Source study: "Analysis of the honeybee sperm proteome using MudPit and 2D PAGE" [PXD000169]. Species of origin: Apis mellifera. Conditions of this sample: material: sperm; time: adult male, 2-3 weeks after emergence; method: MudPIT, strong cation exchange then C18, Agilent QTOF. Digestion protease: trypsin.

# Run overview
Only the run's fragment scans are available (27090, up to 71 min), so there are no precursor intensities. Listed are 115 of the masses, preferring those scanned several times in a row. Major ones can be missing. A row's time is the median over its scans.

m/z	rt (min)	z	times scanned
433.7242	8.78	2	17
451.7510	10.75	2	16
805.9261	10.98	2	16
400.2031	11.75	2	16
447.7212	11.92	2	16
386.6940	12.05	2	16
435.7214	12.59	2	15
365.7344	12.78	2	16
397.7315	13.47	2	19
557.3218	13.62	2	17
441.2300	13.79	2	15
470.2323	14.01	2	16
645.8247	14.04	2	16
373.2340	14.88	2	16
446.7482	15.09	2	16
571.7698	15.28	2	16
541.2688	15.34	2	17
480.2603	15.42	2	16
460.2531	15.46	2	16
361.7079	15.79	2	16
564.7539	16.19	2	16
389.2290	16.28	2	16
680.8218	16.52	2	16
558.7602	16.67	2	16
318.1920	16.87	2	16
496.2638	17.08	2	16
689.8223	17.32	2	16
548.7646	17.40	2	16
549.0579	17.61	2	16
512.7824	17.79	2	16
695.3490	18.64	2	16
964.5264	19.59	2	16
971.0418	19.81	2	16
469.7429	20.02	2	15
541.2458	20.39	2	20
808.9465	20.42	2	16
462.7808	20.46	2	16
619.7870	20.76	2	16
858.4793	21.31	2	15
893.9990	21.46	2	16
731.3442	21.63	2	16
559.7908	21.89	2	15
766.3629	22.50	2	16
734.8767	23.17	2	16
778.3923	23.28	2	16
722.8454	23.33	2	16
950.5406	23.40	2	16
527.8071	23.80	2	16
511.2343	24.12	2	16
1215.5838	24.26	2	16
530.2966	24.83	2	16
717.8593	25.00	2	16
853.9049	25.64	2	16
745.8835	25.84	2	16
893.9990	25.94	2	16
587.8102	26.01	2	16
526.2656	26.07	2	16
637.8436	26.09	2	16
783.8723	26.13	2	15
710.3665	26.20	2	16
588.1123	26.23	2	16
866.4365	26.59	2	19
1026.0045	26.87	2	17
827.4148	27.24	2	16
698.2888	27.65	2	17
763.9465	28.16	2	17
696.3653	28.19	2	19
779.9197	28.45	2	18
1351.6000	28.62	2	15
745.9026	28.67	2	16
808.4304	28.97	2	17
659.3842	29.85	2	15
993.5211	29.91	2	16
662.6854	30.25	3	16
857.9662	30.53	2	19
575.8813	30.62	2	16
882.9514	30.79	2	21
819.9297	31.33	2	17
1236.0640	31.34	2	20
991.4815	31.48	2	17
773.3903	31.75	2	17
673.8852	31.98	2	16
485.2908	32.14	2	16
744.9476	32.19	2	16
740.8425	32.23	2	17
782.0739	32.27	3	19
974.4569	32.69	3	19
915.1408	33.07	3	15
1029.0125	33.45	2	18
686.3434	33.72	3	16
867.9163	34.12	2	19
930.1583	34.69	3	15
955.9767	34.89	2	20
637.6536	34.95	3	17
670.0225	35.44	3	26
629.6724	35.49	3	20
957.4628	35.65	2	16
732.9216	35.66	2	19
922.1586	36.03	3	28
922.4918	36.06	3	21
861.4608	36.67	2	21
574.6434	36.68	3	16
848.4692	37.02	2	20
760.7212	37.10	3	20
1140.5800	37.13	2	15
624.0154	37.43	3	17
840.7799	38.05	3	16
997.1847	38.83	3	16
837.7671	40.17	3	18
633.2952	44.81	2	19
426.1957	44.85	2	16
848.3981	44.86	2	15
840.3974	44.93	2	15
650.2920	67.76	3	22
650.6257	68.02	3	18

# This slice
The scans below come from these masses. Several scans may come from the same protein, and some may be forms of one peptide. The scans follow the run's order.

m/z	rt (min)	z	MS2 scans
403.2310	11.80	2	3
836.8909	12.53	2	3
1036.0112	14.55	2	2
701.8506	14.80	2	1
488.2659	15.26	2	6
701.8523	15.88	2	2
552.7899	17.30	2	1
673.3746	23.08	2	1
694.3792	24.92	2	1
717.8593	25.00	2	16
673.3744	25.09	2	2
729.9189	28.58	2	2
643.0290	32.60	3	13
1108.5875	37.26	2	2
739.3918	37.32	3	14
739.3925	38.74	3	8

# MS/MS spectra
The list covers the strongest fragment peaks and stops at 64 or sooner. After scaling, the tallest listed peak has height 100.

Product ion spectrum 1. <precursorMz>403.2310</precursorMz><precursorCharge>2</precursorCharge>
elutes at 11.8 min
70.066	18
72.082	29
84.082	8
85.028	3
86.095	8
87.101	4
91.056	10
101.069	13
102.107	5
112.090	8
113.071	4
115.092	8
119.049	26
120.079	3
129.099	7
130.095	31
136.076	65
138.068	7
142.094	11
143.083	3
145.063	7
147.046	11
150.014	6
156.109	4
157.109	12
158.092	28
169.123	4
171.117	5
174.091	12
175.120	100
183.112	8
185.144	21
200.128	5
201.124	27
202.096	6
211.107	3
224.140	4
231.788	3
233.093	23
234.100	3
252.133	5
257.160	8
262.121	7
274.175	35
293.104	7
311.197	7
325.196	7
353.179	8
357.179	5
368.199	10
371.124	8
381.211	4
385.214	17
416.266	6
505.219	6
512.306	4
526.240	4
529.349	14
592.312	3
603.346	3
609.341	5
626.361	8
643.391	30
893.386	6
Identified fragments: -
Candidate: no confident match

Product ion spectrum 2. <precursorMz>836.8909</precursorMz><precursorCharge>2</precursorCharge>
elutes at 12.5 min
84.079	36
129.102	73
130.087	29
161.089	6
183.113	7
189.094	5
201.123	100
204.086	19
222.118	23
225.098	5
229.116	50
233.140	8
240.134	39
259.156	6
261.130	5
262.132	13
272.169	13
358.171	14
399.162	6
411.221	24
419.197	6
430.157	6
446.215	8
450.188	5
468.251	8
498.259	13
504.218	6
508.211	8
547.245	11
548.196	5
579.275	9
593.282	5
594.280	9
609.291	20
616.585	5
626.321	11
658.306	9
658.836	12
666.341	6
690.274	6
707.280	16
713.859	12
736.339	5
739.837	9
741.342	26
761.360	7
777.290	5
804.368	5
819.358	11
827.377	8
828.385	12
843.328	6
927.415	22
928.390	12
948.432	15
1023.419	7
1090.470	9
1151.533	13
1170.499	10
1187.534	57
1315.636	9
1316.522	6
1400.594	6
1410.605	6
Identified fragments: {"imm(K-17)": 84.079, "y1-18": 129.102, "y1-17": 130.087, "a2": 201.123, "b2": 229.116, "b3": 358.171, "y3": 411.221, "b4-18": 468.251, "y4": 498.259, "b9-18(2+)": 579.275, "y9(2+)": 594.280, "y5-17": 609.291, "y5": 626.321, "y10(2+)": 658.306, "y11-18(2+)": 713.859, "y6": 741.342, "precursor-17(2+)": 828.385, "y7": 927.415, "y8": 1090.470, "y9-17": 1170.499, "y9": 1187.534, "y10": 1315.636}
Candidate: DIEKPYWDQSTYK (0.99)

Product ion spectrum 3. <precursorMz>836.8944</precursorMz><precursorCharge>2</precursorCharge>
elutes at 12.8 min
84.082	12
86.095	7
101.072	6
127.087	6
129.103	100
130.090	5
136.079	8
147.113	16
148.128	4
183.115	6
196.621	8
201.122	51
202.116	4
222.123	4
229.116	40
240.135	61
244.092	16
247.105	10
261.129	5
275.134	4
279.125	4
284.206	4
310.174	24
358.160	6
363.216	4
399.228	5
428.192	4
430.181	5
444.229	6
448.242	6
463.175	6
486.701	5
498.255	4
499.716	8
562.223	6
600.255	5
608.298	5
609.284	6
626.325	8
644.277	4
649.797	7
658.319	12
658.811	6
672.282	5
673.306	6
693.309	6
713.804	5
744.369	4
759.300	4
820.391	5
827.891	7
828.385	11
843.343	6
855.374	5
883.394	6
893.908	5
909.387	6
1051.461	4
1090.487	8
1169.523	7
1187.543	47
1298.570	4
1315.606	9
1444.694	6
Same precursor as scan 2 and at about the same time. Recurring here: that scan's b2, y4, y5, y8, y9 and y10(2+).
Identified fragments: {"imm(K-17)": 84.082, "imm(L/I)": 86.095, "imm(Q)": 101.072, "y1-18": 129.103, "y1-17": 130.090, "y1": 147.113, "a2": 201.122, "b2": 229.116, "int DQ": 244.092, "y2": 310.174, "b3": 358.160, "y4": 498.255, "int PYWD": 562.223, "y5-18": 608.298, "y5-17": 609.284, "y5": 626.325, "y10-17(2+)": 649.797, "y10(2+)": 658.319, "y10(2+) isotope": 658.811, "b11-18(2+)": 673.306, "precursor-18(2+)": 827.891, "precursor-17(2+)": 828.385, "y7-18": 909.387, "y8": 1090.487, "y9-18": 1169.523, "y9": 1187.543, "y10-17": 1298.570, "y10": 1315.606, "y11": 1444.694}
Candidate: DIEKPYWDQSTYK (0.99)

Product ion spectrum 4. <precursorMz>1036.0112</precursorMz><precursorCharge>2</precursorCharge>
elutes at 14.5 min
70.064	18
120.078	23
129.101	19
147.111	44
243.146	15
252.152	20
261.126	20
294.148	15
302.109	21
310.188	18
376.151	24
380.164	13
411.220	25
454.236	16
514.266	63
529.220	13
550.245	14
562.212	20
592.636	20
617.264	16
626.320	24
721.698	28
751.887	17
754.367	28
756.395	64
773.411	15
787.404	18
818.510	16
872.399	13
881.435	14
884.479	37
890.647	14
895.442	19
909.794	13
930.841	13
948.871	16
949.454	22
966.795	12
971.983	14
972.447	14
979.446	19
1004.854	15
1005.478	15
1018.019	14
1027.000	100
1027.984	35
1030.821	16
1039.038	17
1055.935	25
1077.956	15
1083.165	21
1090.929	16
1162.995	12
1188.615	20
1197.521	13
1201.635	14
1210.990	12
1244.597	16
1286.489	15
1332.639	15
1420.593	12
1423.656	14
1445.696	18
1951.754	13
Against scan 3, the neutral mass is about 398.23 Da heavier. Recurring here: scan 3's y1 and y5. Shifted by that mass: that scan's b3 to 756.395 (b6 here).
Identified fragments: {"imm(P)": 70.064, "y1-18": 129.101, "y1": 147.111, "y2": 310.188, "y3": 411.220, "b4": 514.266, "y5": 626.320, "b6": 756.395, "b12(2+)": 787.404, "b14-18(2+)": 872.399, "b14(2+)": 881.435, "b7": 884.479, "precursor-18(2+)": 1027.000, "b11": 1445.696}
Candidate: ERIDIEKPYWDQSTYK (0.95)

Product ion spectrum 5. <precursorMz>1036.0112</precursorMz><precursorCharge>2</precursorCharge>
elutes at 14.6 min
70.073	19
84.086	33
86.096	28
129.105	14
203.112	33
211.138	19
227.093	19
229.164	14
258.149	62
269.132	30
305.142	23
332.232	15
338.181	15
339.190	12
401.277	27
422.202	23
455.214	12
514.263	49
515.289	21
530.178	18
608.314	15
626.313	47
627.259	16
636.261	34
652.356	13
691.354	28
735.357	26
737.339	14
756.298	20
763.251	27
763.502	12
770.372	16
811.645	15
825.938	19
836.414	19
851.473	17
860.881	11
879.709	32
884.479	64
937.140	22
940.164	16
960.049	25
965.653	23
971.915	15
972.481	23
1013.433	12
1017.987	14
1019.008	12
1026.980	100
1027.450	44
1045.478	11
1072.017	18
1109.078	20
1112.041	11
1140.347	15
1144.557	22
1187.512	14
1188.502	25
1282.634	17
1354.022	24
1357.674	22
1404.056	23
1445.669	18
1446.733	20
The same precursor as scan 4 and at about the same time. The peaks in common include that scan's b4, b7, b11 and y5.
Identified fragments: {"imm(L/I)": 86.096, "a2": 258.149, "b2-17": 269.132, "b4": 514.263, "y5-18": 608.314, "y5": 626.313, "y12-18(2+)": 770.372, "b7": 884.479, "precursor-18(2+)": 1026.980, "precursor-17(2+)": 1027.450, "b9": 1144.557, "y9": 1187.512, "b11": 1445.669}
Candidate: ERIDIEKPYWDQSTYK (0.90)

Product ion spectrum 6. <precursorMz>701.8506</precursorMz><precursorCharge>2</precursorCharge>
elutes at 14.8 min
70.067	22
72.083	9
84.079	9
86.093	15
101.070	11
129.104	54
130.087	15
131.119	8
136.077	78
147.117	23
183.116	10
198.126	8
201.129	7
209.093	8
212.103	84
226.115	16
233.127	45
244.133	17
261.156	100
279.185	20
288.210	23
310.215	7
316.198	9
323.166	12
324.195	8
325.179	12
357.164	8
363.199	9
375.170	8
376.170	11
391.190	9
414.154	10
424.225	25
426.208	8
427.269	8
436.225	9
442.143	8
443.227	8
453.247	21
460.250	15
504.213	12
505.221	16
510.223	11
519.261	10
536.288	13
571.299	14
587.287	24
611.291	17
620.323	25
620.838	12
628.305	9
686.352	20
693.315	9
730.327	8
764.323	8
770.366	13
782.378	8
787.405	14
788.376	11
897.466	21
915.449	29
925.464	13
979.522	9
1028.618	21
Identified fragments: {"imm(P)": 70.067, "imm(V)": 72.083, "imm(K-17)": 84.079, "imm(Q)": 101.070, "y1-18": 129.104, "y1-17": 130.087, "imm(Y)": 136.077, "y1": 147.117, "int TV-18": 183.116, "int TV": 201.129, "int PN": 212.103, "a2": 233.127, "y2-17": 244.133, "y2": 261.156, "b3-18": 357.164, "b3": 375.170, "y3": 424.225, "int VYY": 426.208, "int PNLQ": 453.247, "y4": 587.287, "y10(2+)": 620.323, "y5": 686.352, "y6-17": 770.366, "y6": 787.405, "y7-18": 897.466, "y7": 915.449, "b8": 979.522}
Candidate: YPNLQTVYYNK (0.99)

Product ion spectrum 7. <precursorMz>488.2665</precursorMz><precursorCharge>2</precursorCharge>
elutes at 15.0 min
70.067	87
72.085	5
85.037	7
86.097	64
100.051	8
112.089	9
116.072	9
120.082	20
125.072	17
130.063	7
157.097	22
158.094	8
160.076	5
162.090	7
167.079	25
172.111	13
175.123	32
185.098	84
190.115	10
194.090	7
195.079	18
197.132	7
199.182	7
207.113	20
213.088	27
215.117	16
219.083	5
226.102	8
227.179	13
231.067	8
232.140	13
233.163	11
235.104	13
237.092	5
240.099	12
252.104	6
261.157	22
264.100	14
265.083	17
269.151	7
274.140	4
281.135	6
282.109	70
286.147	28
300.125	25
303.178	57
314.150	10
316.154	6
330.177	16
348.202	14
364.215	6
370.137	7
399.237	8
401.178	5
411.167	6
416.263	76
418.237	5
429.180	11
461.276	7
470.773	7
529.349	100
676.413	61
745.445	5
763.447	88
Identified fragments: {"imm(P)": 70.067, "imm(L/I)": 86.097, "imm(R-17)": 112.089, "imm(F)": 120.082, "y1-17": 158.094, "y1": 175.123, "a2": 185.098, "b2-18": 195.079, "int LI-28": 199.182, "b2": 213.088, "y2-17": 215.117, "int LI": 227.179, "y2": 232.140, "int FL-28": 233.163, "int FL": 261.157, "b3-18": 282.109, "y3-17": 286.147, "b3": 300.125, "y3": 303.178, "y4-17": 399.237, "y4": 416.263, "b4-18": 429.180, "int SFLI": 461.276, "y5": 529.349, "y6": 676.413, "y7-18": 745.445, "y7": 763.447}
Candidate: DPSFLIAGR (0.99)

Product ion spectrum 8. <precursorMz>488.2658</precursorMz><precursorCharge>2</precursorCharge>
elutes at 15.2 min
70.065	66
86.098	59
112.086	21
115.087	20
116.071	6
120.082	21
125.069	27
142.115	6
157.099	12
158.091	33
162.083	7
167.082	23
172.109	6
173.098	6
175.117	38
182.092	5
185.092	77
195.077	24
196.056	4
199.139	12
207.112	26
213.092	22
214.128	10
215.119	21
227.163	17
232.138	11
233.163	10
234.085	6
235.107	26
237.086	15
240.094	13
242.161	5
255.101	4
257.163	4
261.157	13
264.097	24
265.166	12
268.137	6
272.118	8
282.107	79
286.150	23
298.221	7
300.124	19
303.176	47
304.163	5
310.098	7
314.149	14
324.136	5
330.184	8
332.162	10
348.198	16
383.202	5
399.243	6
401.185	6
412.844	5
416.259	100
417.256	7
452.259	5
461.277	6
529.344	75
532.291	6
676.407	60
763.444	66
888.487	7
Same precursor as scan 7 and at about the same time. The peaks in common include scan 7's b3, y1, y2, y3, y4, y5, y6 and y7.
Identified fragments: {"imm(P)": 70.065, "imm(L/I)": 86.098, "imm(R-17)": 112.086, "imm(F)": 120.082, "y1-17": 158.091, "y1": 175.117, "a2": 185.092, "b2-18": 195.077, "int SF-28": 207.112, "b2": 213.092, "y2-18": 214.128, "y2-17": 215.119, "y2": 232.138, "int FL-28": 233.163, "int SF": 235.107, "int FL": 261.157, "a3": 272.118, "b3-18": 282.107, "y3-17": 286.150, "b3": 300.124, "y3": 303.176, "int PSF-18": 314.149, "int PSF": 332.162, "y4-17": 399.243, "y4": 416.259, "y4 isotope": 417.256, "int SFLI": 461.277, "y5": 529.344, "y6": 676.407, "y7": 763.444}
Candidate: DPSFLIAGR (0.99)

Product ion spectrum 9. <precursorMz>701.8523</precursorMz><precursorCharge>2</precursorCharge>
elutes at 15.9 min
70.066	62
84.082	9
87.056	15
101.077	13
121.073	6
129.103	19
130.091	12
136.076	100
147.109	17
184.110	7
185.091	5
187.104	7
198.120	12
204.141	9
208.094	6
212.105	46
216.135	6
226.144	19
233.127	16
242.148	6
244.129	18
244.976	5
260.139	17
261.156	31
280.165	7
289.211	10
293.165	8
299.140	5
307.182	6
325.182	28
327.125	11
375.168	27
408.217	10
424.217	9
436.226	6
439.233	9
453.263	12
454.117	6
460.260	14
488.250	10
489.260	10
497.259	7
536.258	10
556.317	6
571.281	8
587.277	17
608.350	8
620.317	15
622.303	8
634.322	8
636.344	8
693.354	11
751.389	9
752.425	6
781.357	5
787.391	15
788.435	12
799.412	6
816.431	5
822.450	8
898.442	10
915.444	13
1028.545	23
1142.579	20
The same precursor as scan 6. The peaks in common include scan 6's b3, y2, y3, y4, y6, y7 and y10(2+).
Identified fragments: {"imm(P)": 70.066, "imm(K-17)": 84.082, "imm(N)": 87.056, "y1-18": 129.103, "y1-17": 130.091, "imm(Y)": 136.076, "y1": 147.109, "int PN-28": 184.110, "int PN": 212.105, "a2": 233.127, "int LQ": 242.148, "y2-17": 244.129, "y2": 261.156, "int PNL": 325.182, "b3": 375.168, "y3": 424.217, "a4": 460.260, "b4": 488.250, "y4": 587.277, "y10(2+)": 620.317, "precursor-17(2+)": 693.354, "y6": 787.391, "a7": 788.435, "b7-17": 799.412, "b7": 816.431, "y7-17": 898.442, "y7": 915.444, "y8": 1028.545, "b9": 1142.579}
Candidate: YPNLQTVYYNK (0.99)

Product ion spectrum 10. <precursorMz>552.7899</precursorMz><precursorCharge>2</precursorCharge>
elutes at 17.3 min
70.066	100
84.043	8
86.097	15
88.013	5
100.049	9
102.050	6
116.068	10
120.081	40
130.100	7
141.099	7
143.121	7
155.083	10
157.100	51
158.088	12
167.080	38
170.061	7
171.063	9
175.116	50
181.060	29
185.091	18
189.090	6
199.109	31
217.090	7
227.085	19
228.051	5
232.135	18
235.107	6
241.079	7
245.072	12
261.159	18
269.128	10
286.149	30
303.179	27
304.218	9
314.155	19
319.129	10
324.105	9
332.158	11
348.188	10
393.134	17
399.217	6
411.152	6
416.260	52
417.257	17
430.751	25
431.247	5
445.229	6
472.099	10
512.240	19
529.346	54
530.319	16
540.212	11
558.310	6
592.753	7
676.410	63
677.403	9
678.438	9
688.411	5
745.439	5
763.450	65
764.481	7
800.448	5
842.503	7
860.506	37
Relative to scan 7, this peptide measures about 129.05 Da heavier. Shared peaks include that scan's y2, y3, y4, y5, y6 and y7.
Identified fragments: {"imm(P)": 70.066, "imm(E-18)": 84.043, "imm(L/I)": 86.097, "imm(F)": 120.081, "int PS-28": 157.100, "y1-17": 158.088, "int PS-18": 167.080, "y1": 175.116, "int PS": 185.091, "a2": 217.090, "y2": 232.135, "int SF": 235.107, "b2": 245.072, "int FL": 261.159, "y3-17": 286.149, "y3": 303.179, "int PSF": 332.158, "int SFL": 348.188, "b4-18": 411.152, "y4": 416.260, "y4 isotope": 417.257, "y8(2+)": 430.751, "y8(2+) isotope": 431.247, "y5": 529.346, "y6": 676.410, "y6 isotope": 677.403, "y7-18": 745.439, "y7": 763.450, "y8-18": 842.503, "y8": 860.506}
Candidate: EDPSFLIAGR (0.99)

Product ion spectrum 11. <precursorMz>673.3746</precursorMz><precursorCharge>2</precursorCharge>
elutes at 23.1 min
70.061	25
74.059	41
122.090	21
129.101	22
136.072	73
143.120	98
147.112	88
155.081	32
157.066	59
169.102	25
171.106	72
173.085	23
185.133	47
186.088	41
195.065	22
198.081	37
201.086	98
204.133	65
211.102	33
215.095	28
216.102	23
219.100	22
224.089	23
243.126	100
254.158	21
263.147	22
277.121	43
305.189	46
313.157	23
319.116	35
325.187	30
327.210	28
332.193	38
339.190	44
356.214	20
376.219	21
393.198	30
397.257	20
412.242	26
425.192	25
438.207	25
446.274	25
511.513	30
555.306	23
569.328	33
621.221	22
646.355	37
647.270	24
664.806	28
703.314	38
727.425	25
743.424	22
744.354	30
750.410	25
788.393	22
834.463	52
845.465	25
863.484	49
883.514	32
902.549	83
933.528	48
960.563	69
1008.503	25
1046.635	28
Identified fragments: {"imm(T)": 74.059, "y1-18": 129.101, "a2": 143.120, "y1": 147.112, "b2": 171.106, "y2": 204.133, "y3": 305.189, "int NPL": 325.187, "int LFA": 332.193, "y4": 376.219, "y7": 750.410, "y8-18": 845.465, "y8": 863.484, "y9": 960.563}
Candidate: AVTNPLNLFATGK (0.99)

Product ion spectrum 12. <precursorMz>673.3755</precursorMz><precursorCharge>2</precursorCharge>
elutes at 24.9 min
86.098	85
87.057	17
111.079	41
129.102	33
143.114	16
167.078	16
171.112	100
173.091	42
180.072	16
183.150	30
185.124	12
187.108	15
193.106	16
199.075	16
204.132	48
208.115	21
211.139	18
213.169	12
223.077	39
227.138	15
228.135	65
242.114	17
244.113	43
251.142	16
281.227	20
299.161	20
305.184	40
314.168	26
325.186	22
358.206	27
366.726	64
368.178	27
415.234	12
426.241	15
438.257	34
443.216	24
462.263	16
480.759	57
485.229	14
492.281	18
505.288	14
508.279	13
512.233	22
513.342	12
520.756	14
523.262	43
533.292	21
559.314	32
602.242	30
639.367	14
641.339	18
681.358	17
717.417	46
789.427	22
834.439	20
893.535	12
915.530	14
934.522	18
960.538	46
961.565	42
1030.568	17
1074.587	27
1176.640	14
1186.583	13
Identified fragments: {"imm(L/I)": 86.098, "imm(N)": 87.057, "y1-18": 129.102, "a2": 143.114, "b2": 171.112, "y2-17": 187.108, "y2": 204.132, "y3": 305.184, "int NPL": 325.186, "y4-18": 358.206, "y5-18": 505.288, "y9": 960.538, "y10": 1074.587}
Candidate: AVTNPLNLFATGK (0.90)

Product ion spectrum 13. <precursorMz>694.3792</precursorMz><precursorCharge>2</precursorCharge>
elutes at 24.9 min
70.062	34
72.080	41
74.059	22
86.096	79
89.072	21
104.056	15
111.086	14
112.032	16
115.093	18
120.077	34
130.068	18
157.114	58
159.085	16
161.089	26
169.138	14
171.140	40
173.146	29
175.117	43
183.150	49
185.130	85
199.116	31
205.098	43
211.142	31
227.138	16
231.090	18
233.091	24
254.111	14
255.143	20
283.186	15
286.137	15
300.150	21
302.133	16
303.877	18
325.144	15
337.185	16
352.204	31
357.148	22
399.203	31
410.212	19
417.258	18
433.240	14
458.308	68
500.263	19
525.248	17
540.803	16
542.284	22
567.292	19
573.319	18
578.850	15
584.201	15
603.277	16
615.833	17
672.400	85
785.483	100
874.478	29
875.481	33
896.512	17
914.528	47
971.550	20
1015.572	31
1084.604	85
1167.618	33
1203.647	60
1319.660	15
Identified fragments: {"imm(P)": 70.062, "imm(V)": 72.080, "a1": 74.059, "imm(L/I)": 86.096, "y1": 175.117, "a2": 205.098, "b2": 233.091, "y3": 417.258, "y7": 874.478, "b10": 1084.604}
Candidate: TMAPIIMNVIER (0.70)

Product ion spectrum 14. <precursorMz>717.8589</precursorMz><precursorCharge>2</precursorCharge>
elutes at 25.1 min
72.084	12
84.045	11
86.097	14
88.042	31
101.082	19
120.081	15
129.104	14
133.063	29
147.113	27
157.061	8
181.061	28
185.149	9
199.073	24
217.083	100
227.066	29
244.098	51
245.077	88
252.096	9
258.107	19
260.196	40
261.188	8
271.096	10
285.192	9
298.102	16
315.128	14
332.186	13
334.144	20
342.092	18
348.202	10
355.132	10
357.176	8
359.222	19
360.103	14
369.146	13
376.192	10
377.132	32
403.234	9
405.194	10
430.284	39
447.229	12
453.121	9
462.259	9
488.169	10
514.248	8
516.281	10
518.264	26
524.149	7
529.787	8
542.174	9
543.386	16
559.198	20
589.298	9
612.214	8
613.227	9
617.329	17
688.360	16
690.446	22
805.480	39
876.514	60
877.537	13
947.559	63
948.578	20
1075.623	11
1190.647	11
Identified fragments: {"imm(E-18)": 84.045, "imm(L/I)": 86.097, "a1": 88.042, "imm(F)": 120.081, "y1-18": 129.104, "y1": 147.113, "a2": 217.083, "b2-18": 227.066, "b2": 245.077, "int AAD": 258.107, "y2": 260.196, "int DQA": 315.128, "int ADF": 334.144, "b3-18": 342.092, "b3": 360.103, "int DFL": 376.192, "y7(2+)": 403.234, "int ADFL": 447.229, "b4": 488.169, "y10-17(2+)": 529.787, "b5-17": 542.174, "y5": 543.386, "b5": 559.198, "b6-18": 612.214, "y6": 690.446, "y7": 805.480, "y8": 876.514, "y9": 947.559, "y9 isotope": 948.578, "y10": 1075.623, "y11": 1190.647}
Candidate: DEDQAADFLAVLK (0.99)

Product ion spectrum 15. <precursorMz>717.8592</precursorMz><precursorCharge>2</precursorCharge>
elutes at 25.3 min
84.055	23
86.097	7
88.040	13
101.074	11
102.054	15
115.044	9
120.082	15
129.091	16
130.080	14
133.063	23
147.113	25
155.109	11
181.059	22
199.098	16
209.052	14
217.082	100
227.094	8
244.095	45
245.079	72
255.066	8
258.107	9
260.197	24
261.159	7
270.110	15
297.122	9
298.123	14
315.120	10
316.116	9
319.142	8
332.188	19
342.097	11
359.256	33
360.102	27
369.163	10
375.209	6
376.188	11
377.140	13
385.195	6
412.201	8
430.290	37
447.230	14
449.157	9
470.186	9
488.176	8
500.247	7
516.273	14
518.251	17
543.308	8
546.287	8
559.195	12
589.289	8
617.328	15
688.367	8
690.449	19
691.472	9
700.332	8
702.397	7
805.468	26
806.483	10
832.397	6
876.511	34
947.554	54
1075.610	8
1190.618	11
The same precursor as scan 14 and at about the same time. Shared peaks include that scan's b5, y1, y2, y6, y7, y8, y9 and y10.
Identified fragments: {"imm(L/I)": 86.097, "a1": 88.040, "imm(E)": 102.054, "imm(F)": 120.082, "y1": 147.113, "a2": 217.082, "int DQ": 244.095, "b2": 245.079, "int AAD": 258.107, "y2": 260.197, "int FL": 261.159, "b3-18": 342.097, "y3": 359.256, "b3": 360.102, "int DFL": 376.188, "y4": 430.290, "b4": 488.176, "b5": 559.195, "y6": 690.449, "y7": 805.468, "y7 isotope": 806.483, "y8": 876.511, "y9": 947.554, "y10": 1075.610, "y11": 1190.618}
Candidate: DEDQAADFLAVLK (0.99)

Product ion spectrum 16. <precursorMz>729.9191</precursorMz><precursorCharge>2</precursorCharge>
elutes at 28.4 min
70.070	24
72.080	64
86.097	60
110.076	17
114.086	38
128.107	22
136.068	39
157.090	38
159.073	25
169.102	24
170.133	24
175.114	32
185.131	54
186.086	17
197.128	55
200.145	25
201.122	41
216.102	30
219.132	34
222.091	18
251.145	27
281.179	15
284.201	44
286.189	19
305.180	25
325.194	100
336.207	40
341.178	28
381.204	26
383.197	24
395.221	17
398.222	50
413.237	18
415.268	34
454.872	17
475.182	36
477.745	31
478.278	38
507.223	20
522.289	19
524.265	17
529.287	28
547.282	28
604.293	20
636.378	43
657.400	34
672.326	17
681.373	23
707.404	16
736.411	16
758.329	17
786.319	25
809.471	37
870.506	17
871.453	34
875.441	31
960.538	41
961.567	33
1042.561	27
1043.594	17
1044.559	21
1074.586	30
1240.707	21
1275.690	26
Compared with scan 12, the neutral mass is about 113.09 Da heavier. The peaks in common include scan 12's y3, y9 and y10. Moved by the same mass: that scan's b2 to 284.201 (b3 here).
Identified fragments: {"imm(V)": 72.080, "imm(L/I)": 86.097, "b2": 185.131, "b3": 284.201, "y3": 305.180, "y10-17(2+)": 529.287, "y6": 636.378, "y9": 960.538, "y10": 1074.586}
Candidate: LAVTNPLNLFATGK (0.90)

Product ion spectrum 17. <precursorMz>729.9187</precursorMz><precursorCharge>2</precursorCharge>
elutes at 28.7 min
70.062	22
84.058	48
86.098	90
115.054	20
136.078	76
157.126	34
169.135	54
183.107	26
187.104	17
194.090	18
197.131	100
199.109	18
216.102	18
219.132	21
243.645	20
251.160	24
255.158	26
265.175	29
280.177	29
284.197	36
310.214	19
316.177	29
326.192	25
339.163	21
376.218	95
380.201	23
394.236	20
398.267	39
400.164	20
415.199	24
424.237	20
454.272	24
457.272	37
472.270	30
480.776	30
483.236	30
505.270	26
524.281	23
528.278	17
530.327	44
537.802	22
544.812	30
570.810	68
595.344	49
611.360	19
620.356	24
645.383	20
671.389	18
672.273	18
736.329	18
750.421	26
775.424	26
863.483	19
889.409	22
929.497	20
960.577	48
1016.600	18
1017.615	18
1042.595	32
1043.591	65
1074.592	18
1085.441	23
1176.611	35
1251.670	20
Compared with scan 11, this peptide measures about 113.09 Da heavier. Recurring here: that scan's y4, y7 and y8. Moved by the same mass: scan 11's b2 to 284.197 (b3 here).
Identified fragments: {"imm(L/I)": 86.098, "y2-17": 187.104, "b3": 284.197, "y4": 376.218, "y9-17(2+)": 472.270, "y9(2+)": 480.776, "y5-18": 505.270, "y10(2+)": 537.802, "y7": 750.421, "y8": 863.483, "y10": 1074.592}
Candidate: LAVTNPLNLFATGK (0.90)

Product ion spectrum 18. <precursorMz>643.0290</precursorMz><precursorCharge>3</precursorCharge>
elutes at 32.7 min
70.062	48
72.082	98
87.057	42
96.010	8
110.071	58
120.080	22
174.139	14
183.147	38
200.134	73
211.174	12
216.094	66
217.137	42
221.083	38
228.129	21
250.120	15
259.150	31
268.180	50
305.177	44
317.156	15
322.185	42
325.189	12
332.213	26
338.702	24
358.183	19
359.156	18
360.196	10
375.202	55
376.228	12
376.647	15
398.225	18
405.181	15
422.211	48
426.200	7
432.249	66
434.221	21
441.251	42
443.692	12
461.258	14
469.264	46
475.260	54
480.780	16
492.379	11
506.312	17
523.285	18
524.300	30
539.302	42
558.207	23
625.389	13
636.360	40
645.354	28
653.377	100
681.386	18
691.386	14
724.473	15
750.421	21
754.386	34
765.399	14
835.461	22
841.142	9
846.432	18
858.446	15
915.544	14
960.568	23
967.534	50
Compared with scan 17, the neutral mass is about 468.24 Da heavier. The peaks in common include scan 17's y4, y7 and y9(2+).
Identified fragments: {"imm(V)": 72.082, "imm(N)": 87.057, "imm(H)": 110.071, "imm(F)": 120.080, "y3": 305.177, "b3": 322.185, "int NPL": 325.189, "int NLF": 375.202, "y4": 376.228, "y8(2+)": 432.249, "b4": 469.264, "b9-18(2+)": 475.260, "y9(2+)": 480.780, "y5": 523.285, "b10-17(2+)": 524.300, "a6": 625.389, "y6": 636.360, "b6": 653.377, "y7": 750.421, "b8-18": 835.461, "y9": 960.568, "b9": 967.534}
Candidate: ALHFLAVTNPLNLFATGK (0.99)

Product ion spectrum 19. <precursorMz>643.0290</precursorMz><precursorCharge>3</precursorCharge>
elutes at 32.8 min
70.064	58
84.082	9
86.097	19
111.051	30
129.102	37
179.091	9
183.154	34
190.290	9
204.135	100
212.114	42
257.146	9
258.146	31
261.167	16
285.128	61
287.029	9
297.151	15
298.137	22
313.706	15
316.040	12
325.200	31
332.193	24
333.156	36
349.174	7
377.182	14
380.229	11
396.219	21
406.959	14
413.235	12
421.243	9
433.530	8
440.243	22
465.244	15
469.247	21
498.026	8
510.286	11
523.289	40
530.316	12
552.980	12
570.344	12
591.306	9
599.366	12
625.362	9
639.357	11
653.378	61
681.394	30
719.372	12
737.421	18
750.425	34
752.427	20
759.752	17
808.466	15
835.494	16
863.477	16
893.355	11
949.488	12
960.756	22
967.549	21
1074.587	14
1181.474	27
The same precursor as scan 18 and at about the same time. Recurring here: that scan's b6, b9, y5 and y7.
Identified fragments: {"imm(P)": 70.064, "imm(K-17)": 84.082, "imm(L/I)": 86.097, "y1-18": 129.102, "y2": 204.135, "int FLA": 332.193, "int FATG": 377.182, "b4": 469.247, "y5": 523.289, "b6": 653.378, "y7": 750.425, "b7": 752.427, "b8-18": 835.494, "y8": 863.477, "b9-18": 949.488, "b9": 967.549, "y10": 1074.587}
Candidate: ALHFLAVTNPLNLFATGK (0.99)

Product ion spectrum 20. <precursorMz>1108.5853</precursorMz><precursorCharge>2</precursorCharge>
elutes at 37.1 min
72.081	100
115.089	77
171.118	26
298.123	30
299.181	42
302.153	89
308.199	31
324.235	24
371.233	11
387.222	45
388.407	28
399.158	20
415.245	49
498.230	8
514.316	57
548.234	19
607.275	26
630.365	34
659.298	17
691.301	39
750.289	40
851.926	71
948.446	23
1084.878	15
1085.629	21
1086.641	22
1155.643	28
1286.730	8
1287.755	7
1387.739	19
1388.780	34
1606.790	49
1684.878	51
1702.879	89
Identified fragments: {"imm(V)": 72.081, "int AV": 171.118, "int MAV": 302.153, "int PII": 324.235, "b4": 415.245, "b5": 514.316, "int PSMTM": 548.234, "y5": 630.365, "y15(2+)": 851.926, "y10": 1155.643, "y11": 1286.730, "y12": 1387.739, "y15-18": 1684.878, "y15": 1702.879}
Candidate: VLMAVPSMTMAPIIMNVIER (0.90)

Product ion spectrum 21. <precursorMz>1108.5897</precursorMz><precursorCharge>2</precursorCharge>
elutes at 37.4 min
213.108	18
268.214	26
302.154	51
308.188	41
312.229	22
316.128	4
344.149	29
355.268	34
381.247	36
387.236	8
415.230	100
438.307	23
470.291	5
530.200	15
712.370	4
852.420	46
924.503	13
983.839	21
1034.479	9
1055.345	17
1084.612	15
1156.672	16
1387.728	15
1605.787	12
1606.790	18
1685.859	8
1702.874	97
Identified fragments: {"int MAV": 302.154, "int PSM": 316.128, "a4": 387.236, "b4": 415.230, "y9": 1084.612, "y12": 1387.728, "y14": 1605.787, "y14 isotope": 1606.790, "y15-17": 1685.859, "y15": 1702.874}
Candidate: VLMAVPSMTMAPIIMNVIER (0.90)

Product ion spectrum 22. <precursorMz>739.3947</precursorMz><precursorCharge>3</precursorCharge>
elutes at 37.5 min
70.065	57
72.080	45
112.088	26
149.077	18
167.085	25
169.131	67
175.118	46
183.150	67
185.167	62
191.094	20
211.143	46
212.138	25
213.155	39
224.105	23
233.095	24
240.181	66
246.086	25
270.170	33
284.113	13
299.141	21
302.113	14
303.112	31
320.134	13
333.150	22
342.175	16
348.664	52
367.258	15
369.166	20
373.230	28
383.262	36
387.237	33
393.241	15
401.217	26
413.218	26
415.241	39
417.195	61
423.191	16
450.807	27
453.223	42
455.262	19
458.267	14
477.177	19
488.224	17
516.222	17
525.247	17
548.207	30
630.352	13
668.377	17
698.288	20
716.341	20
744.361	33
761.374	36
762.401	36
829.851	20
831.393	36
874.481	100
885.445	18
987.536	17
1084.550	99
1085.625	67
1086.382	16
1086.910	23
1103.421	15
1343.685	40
Identified fragments: {"imm(P)": 70.065, "imm(V)": 72.080, "imm(R-17)": 112.088, "y1": 175.118, "a2": 185.167, "b2": 213.155, "a4": 387.237, "int MAPI": 413.218, "b4": 415.241, "int PIIM": 455.262, "y5": 630.352, "int PIIMNV": 668.377, "y6-17": 744.361, "y6": 761.374, "y7": 874.481, "y8": 987.536}
Candidate: VLMAVPSMTMAPIIMNVIER (0.90)

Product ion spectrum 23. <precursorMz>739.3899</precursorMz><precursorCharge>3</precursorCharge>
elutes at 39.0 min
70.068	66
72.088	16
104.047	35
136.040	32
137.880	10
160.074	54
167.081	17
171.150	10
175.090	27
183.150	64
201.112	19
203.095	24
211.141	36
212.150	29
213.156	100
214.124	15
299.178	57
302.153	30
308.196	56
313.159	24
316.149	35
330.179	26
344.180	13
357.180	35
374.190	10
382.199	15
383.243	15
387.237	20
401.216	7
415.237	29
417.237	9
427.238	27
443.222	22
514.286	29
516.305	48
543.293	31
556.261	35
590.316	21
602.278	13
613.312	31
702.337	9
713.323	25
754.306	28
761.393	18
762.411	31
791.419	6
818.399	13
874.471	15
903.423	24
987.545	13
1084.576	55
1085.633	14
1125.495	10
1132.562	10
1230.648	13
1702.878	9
The same precursor as scan 22, but 2 min later. The peaks in common include scan 22's b2, b4, y7 and y8.
Identified fragments: {"b2": 213.156, "int MAV": 302.153, "a4": 387.237, "b4": 415.237, "y3": 417.237, "b5": 514.286, "y4": 516.305, "y5-17": 613.312, "y6": 761.393, "y7": 874.471, "y8": 987.545, "y9": 1084.576, "b11": 1132.562, "y15": 1702.878}
Candidate: VLMAVPSMTMAPIIMNVIER (0.90)

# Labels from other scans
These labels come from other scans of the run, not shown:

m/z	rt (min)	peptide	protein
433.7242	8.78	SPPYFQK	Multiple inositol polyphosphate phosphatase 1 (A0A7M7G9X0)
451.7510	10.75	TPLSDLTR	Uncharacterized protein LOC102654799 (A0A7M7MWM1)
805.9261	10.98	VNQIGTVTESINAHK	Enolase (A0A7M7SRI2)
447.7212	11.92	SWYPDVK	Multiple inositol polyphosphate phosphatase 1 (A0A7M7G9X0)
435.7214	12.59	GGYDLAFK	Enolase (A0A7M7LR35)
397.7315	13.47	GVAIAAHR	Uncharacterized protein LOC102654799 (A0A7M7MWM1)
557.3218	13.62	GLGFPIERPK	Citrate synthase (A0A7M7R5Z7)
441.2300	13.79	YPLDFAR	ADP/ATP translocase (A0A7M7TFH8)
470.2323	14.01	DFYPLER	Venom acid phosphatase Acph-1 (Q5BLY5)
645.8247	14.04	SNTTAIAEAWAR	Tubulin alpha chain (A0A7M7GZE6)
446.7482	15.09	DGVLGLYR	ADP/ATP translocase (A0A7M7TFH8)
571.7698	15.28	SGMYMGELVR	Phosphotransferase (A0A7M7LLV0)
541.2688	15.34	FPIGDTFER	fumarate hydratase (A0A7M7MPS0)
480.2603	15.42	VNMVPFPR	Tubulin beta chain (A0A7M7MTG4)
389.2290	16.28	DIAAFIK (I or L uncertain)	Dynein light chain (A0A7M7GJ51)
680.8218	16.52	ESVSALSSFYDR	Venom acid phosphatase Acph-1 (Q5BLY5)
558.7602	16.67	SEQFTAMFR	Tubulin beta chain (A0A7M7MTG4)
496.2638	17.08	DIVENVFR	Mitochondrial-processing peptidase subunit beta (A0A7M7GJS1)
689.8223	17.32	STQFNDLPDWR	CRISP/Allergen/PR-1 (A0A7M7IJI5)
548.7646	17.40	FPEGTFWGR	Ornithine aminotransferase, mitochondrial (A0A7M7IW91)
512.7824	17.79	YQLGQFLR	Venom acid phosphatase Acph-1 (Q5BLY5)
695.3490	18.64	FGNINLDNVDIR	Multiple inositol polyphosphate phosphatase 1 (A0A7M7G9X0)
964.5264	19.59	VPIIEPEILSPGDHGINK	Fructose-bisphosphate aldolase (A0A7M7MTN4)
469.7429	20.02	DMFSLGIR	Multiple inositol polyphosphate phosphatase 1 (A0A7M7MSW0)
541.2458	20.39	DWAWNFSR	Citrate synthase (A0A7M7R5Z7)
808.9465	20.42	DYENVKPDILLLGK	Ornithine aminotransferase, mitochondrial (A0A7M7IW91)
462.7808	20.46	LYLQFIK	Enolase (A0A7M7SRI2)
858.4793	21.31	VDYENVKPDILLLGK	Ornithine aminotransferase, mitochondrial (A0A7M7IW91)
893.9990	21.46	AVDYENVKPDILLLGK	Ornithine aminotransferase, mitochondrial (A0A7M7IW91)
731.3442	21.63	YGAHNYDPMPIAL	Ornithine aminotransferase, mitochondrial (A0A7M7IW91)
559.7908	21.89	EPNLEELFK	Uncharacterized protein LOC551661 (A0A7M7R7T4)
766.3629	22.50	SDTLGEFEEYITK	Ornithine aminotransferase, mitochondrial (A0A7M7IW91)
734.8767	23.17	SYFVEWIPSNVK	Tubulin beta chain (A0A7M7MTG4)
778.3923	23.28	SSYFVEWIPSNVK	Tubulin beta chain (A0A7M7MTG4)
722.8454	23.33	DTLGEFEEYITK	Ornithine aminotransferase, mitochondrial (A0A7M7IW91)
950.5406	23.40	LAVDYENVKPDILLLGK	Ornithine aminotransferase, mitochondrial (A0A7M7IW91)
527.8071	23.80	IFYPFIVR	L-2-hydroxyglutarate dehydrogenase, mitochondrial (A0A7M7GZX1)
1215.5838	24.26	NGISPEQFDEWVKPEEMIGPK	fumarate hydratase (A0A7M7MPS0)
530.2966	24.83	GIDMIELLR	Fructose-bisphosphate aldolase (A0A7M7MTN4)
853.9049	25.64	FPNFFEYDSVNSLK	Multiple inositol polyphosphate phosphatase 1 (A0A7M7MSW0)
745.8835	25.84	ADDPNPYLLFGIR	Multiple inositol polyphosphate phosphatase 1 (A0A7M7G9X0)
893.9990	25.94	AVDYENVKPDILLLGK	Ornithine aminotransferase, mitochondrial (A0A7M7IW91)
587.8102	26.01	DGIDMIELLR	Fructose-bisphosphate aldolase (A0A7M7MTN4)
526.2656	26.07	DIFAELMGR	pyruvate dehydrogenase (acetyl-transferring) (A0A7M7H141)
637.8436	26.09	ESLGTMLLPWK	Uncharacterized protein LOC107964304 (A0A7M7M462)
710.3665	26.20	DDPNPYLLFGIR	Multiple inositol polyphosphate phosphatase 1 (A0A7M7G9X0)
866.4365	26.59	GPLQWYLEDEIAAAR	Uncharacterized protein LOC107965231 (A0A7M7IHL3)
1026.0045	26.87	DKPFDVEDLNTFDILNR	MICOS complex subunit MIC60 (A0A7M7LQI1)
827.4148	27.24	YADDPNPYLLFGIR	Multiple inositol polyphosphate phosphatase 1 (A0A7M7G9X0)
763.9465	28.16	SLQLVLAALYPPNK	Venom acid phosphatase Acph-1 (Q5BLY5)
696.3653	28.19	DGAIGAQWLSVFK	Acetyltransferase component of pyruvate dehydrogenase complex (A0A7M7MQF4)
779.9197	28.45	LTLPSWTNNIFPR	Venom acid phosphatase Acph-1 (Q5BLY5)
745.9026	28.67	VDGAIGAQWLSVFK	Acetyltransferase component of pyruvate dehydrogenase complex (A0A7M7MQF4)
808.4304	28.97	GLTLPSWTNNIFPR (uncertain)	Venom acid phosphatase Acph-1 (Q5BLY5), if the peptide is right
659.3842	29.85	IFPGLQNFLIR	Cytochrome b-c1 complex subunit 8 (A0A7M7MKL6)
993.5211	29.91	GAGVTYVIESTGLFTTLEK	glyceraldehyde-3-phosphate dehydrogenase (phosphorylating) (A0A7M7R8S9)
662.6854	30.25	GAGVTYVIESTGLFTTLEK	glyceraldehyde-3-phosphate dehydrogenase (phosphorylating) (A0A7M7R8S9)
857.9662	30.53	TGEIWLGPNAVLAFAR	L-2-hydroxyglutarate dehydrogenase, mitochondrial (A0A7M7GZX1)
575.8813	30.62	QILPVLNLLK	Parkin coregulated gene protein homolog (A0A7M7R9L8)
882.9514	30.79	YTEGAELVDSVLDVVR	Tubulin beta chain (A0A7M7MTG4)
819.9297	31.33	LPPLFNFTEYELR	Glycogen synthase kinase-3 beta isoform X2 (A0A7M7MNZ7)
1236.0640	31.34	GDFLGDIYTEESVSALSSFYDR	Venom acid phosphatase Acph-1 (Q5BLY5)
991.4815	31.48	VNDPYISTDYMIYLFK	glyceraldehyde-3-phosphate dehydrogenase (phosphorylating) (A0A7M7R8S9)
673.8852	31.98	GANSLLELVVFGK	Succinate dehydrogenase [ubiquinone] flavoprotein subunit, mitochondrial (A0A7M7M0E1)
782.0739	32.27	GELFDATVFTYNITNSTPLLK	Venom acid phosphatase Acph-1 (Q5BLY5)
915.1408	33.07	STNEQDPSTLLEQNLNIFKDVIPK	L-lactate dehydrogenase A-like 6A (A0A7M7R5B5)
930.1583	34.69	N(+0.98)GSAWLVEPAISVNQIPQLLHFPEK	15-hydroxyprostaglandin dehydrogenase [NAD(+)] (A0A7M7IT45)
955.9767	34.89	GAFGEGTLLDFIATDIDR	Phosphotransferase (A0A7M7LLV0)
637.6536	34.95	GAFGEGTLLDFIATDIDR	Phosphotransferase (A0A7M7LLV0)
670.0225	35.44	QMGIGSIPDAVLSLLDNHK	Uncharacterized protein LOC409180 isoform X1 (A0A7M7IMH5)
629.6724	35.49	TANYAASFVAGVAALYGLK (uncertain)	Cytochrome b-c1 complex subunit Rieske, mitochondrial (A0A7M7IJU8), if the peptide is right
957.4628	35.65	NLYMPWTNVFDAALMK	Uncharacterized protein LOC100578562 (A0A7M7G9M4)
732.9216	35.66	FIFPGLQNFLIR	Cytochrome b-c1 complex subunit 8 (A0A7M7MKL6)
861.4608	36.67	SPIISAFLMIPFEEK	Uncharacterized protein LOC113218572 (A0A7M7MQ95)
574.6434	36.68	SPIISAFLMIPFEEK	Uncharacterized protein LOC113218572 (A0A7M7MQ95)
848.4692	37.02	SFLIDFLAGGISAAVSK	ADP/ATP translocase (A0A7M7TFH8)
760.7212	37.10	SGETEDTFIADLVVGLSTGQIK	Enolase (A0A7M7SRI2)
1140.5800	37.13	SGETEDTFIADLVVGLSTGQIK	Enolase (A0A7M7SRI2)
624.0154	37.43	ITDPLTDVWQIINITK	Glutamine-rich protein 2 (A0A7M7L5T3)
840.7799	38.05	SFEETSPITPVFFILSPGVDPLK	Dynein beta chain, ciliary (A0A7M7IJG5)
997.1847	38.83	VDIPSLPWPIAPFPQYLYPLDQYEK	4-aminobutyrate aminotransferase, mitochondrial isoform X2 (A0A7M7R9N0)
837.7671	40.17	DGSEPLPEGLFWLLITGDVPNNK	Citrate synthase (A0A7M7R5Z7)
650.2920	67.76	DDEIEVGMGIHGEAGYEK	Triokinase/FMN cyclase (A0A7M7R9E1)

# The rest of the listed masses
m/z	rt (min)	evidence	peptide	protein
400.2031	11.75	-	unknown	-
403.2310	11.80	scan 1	unknown	-
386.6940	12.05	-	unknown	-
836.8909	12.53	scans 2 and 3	DIEKPYWDQSTYK	Sidoreflexin (A0A7M7R4H7)
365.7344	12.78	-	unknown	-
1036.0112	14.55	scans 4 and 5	ERIDIEKPYWDQSTYK	Sidoreflexin (A0A7M7R4H7)
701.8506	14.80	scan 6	YPNLQTVYYNK	Sidoreflexin (A0A7M7R4H7)
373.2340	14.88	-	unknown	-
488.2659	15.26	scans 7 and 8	DPSFLIAGR	Dihydrolipoamide acetyltransferase component of pyruvate dehydrogenase complex (A0A7M7R8J0)
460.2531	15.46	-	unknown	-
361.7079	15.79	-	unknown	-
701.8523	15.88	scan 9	YPNLQTVYYNK	Sidoreflexin (A0A7M7R4H7)
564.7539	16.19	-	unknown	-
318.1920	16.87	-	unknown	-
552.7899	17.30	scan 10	EDPSFLIAGR	Dihydrolipoamide acetyltransferase component of pyruvate dehydrogenase complex (A0A7M7R8J0)
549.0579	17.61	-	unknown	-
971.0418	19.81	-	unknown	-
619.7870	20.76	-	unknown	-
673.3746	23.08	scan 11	AVTNPLNLFATGK	Sidoreflexin (A0A7M7R4H7)
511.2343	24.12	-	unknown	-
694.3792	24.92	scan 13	TMAPIIMNVIER (uncertain)	Sidoreflexin (A0A7M7R4H7), if the peptide is right
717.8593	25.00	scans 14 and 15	DEDQAADFLAVLK	Dihydrolipoamide acetyltransferase component of pyruvate dehydrogenase complex (A0A7M7R8J0)
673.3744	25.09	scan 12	AVTNPLNLFATGK	Sidoreflexin (A0A7M7R4H7)
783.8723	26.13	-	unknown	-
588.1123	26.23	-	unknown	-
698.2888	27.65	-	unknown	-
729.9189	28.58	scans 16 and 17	LAVTNPLNLFATGK	Sidoreflexin (A0A7M7R4H7)
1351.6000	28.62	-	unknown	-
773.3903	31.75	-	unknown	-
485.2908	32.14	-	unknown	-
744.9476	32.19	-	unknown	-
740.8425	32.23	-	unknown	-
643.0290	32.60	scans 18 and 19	ALHFLAVTNPLNLFATGK	Sidoreflexin (A0A7M7R4H7)
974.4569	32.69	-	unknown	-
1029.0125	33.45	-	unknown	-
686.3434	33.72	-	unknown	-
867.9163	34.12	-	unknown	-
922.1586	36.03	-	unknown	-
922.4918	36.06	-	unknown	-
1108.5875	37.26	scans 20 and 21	VLMAVPSMTMAPIIMNVIER	Sidoreflexin (A0A7M7R4H7)
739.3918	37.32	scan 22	VLMAVPSMTMAPIIMNVIER	Sidoreflexin (A0A7M7R4H7)
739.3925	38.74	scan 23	VLMAVPSMTMAPIIMNVIER	Sidoreflexin (A0A7M7R4H7)
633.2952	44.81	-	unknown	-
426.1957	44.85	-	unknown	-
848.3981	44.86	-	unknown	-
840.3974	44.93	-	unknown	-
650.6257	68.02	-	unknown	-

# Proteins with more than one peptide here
- Scans 2, 3, 4, 5, 6, 9, 11, 12, 16, 17, 18, 19, 20, 21, 22 and 23: 7 peptides of Sidoreflexin (408539, A0A7M7R4H7). These scans cover residues 4-19, 22-39, 233-252 and 309-319 of its 321 residues. Scan 13 may belong here too.
- Scans 7, 8, 10, 14 and 15: 3 peptides of Dihydrolipoamide acetyltransferase component of pyruvate dehydrogenase complex (551631, A0A7M7R8J0). These scans cover residues 588-600 and 604-613 of its 622 residues.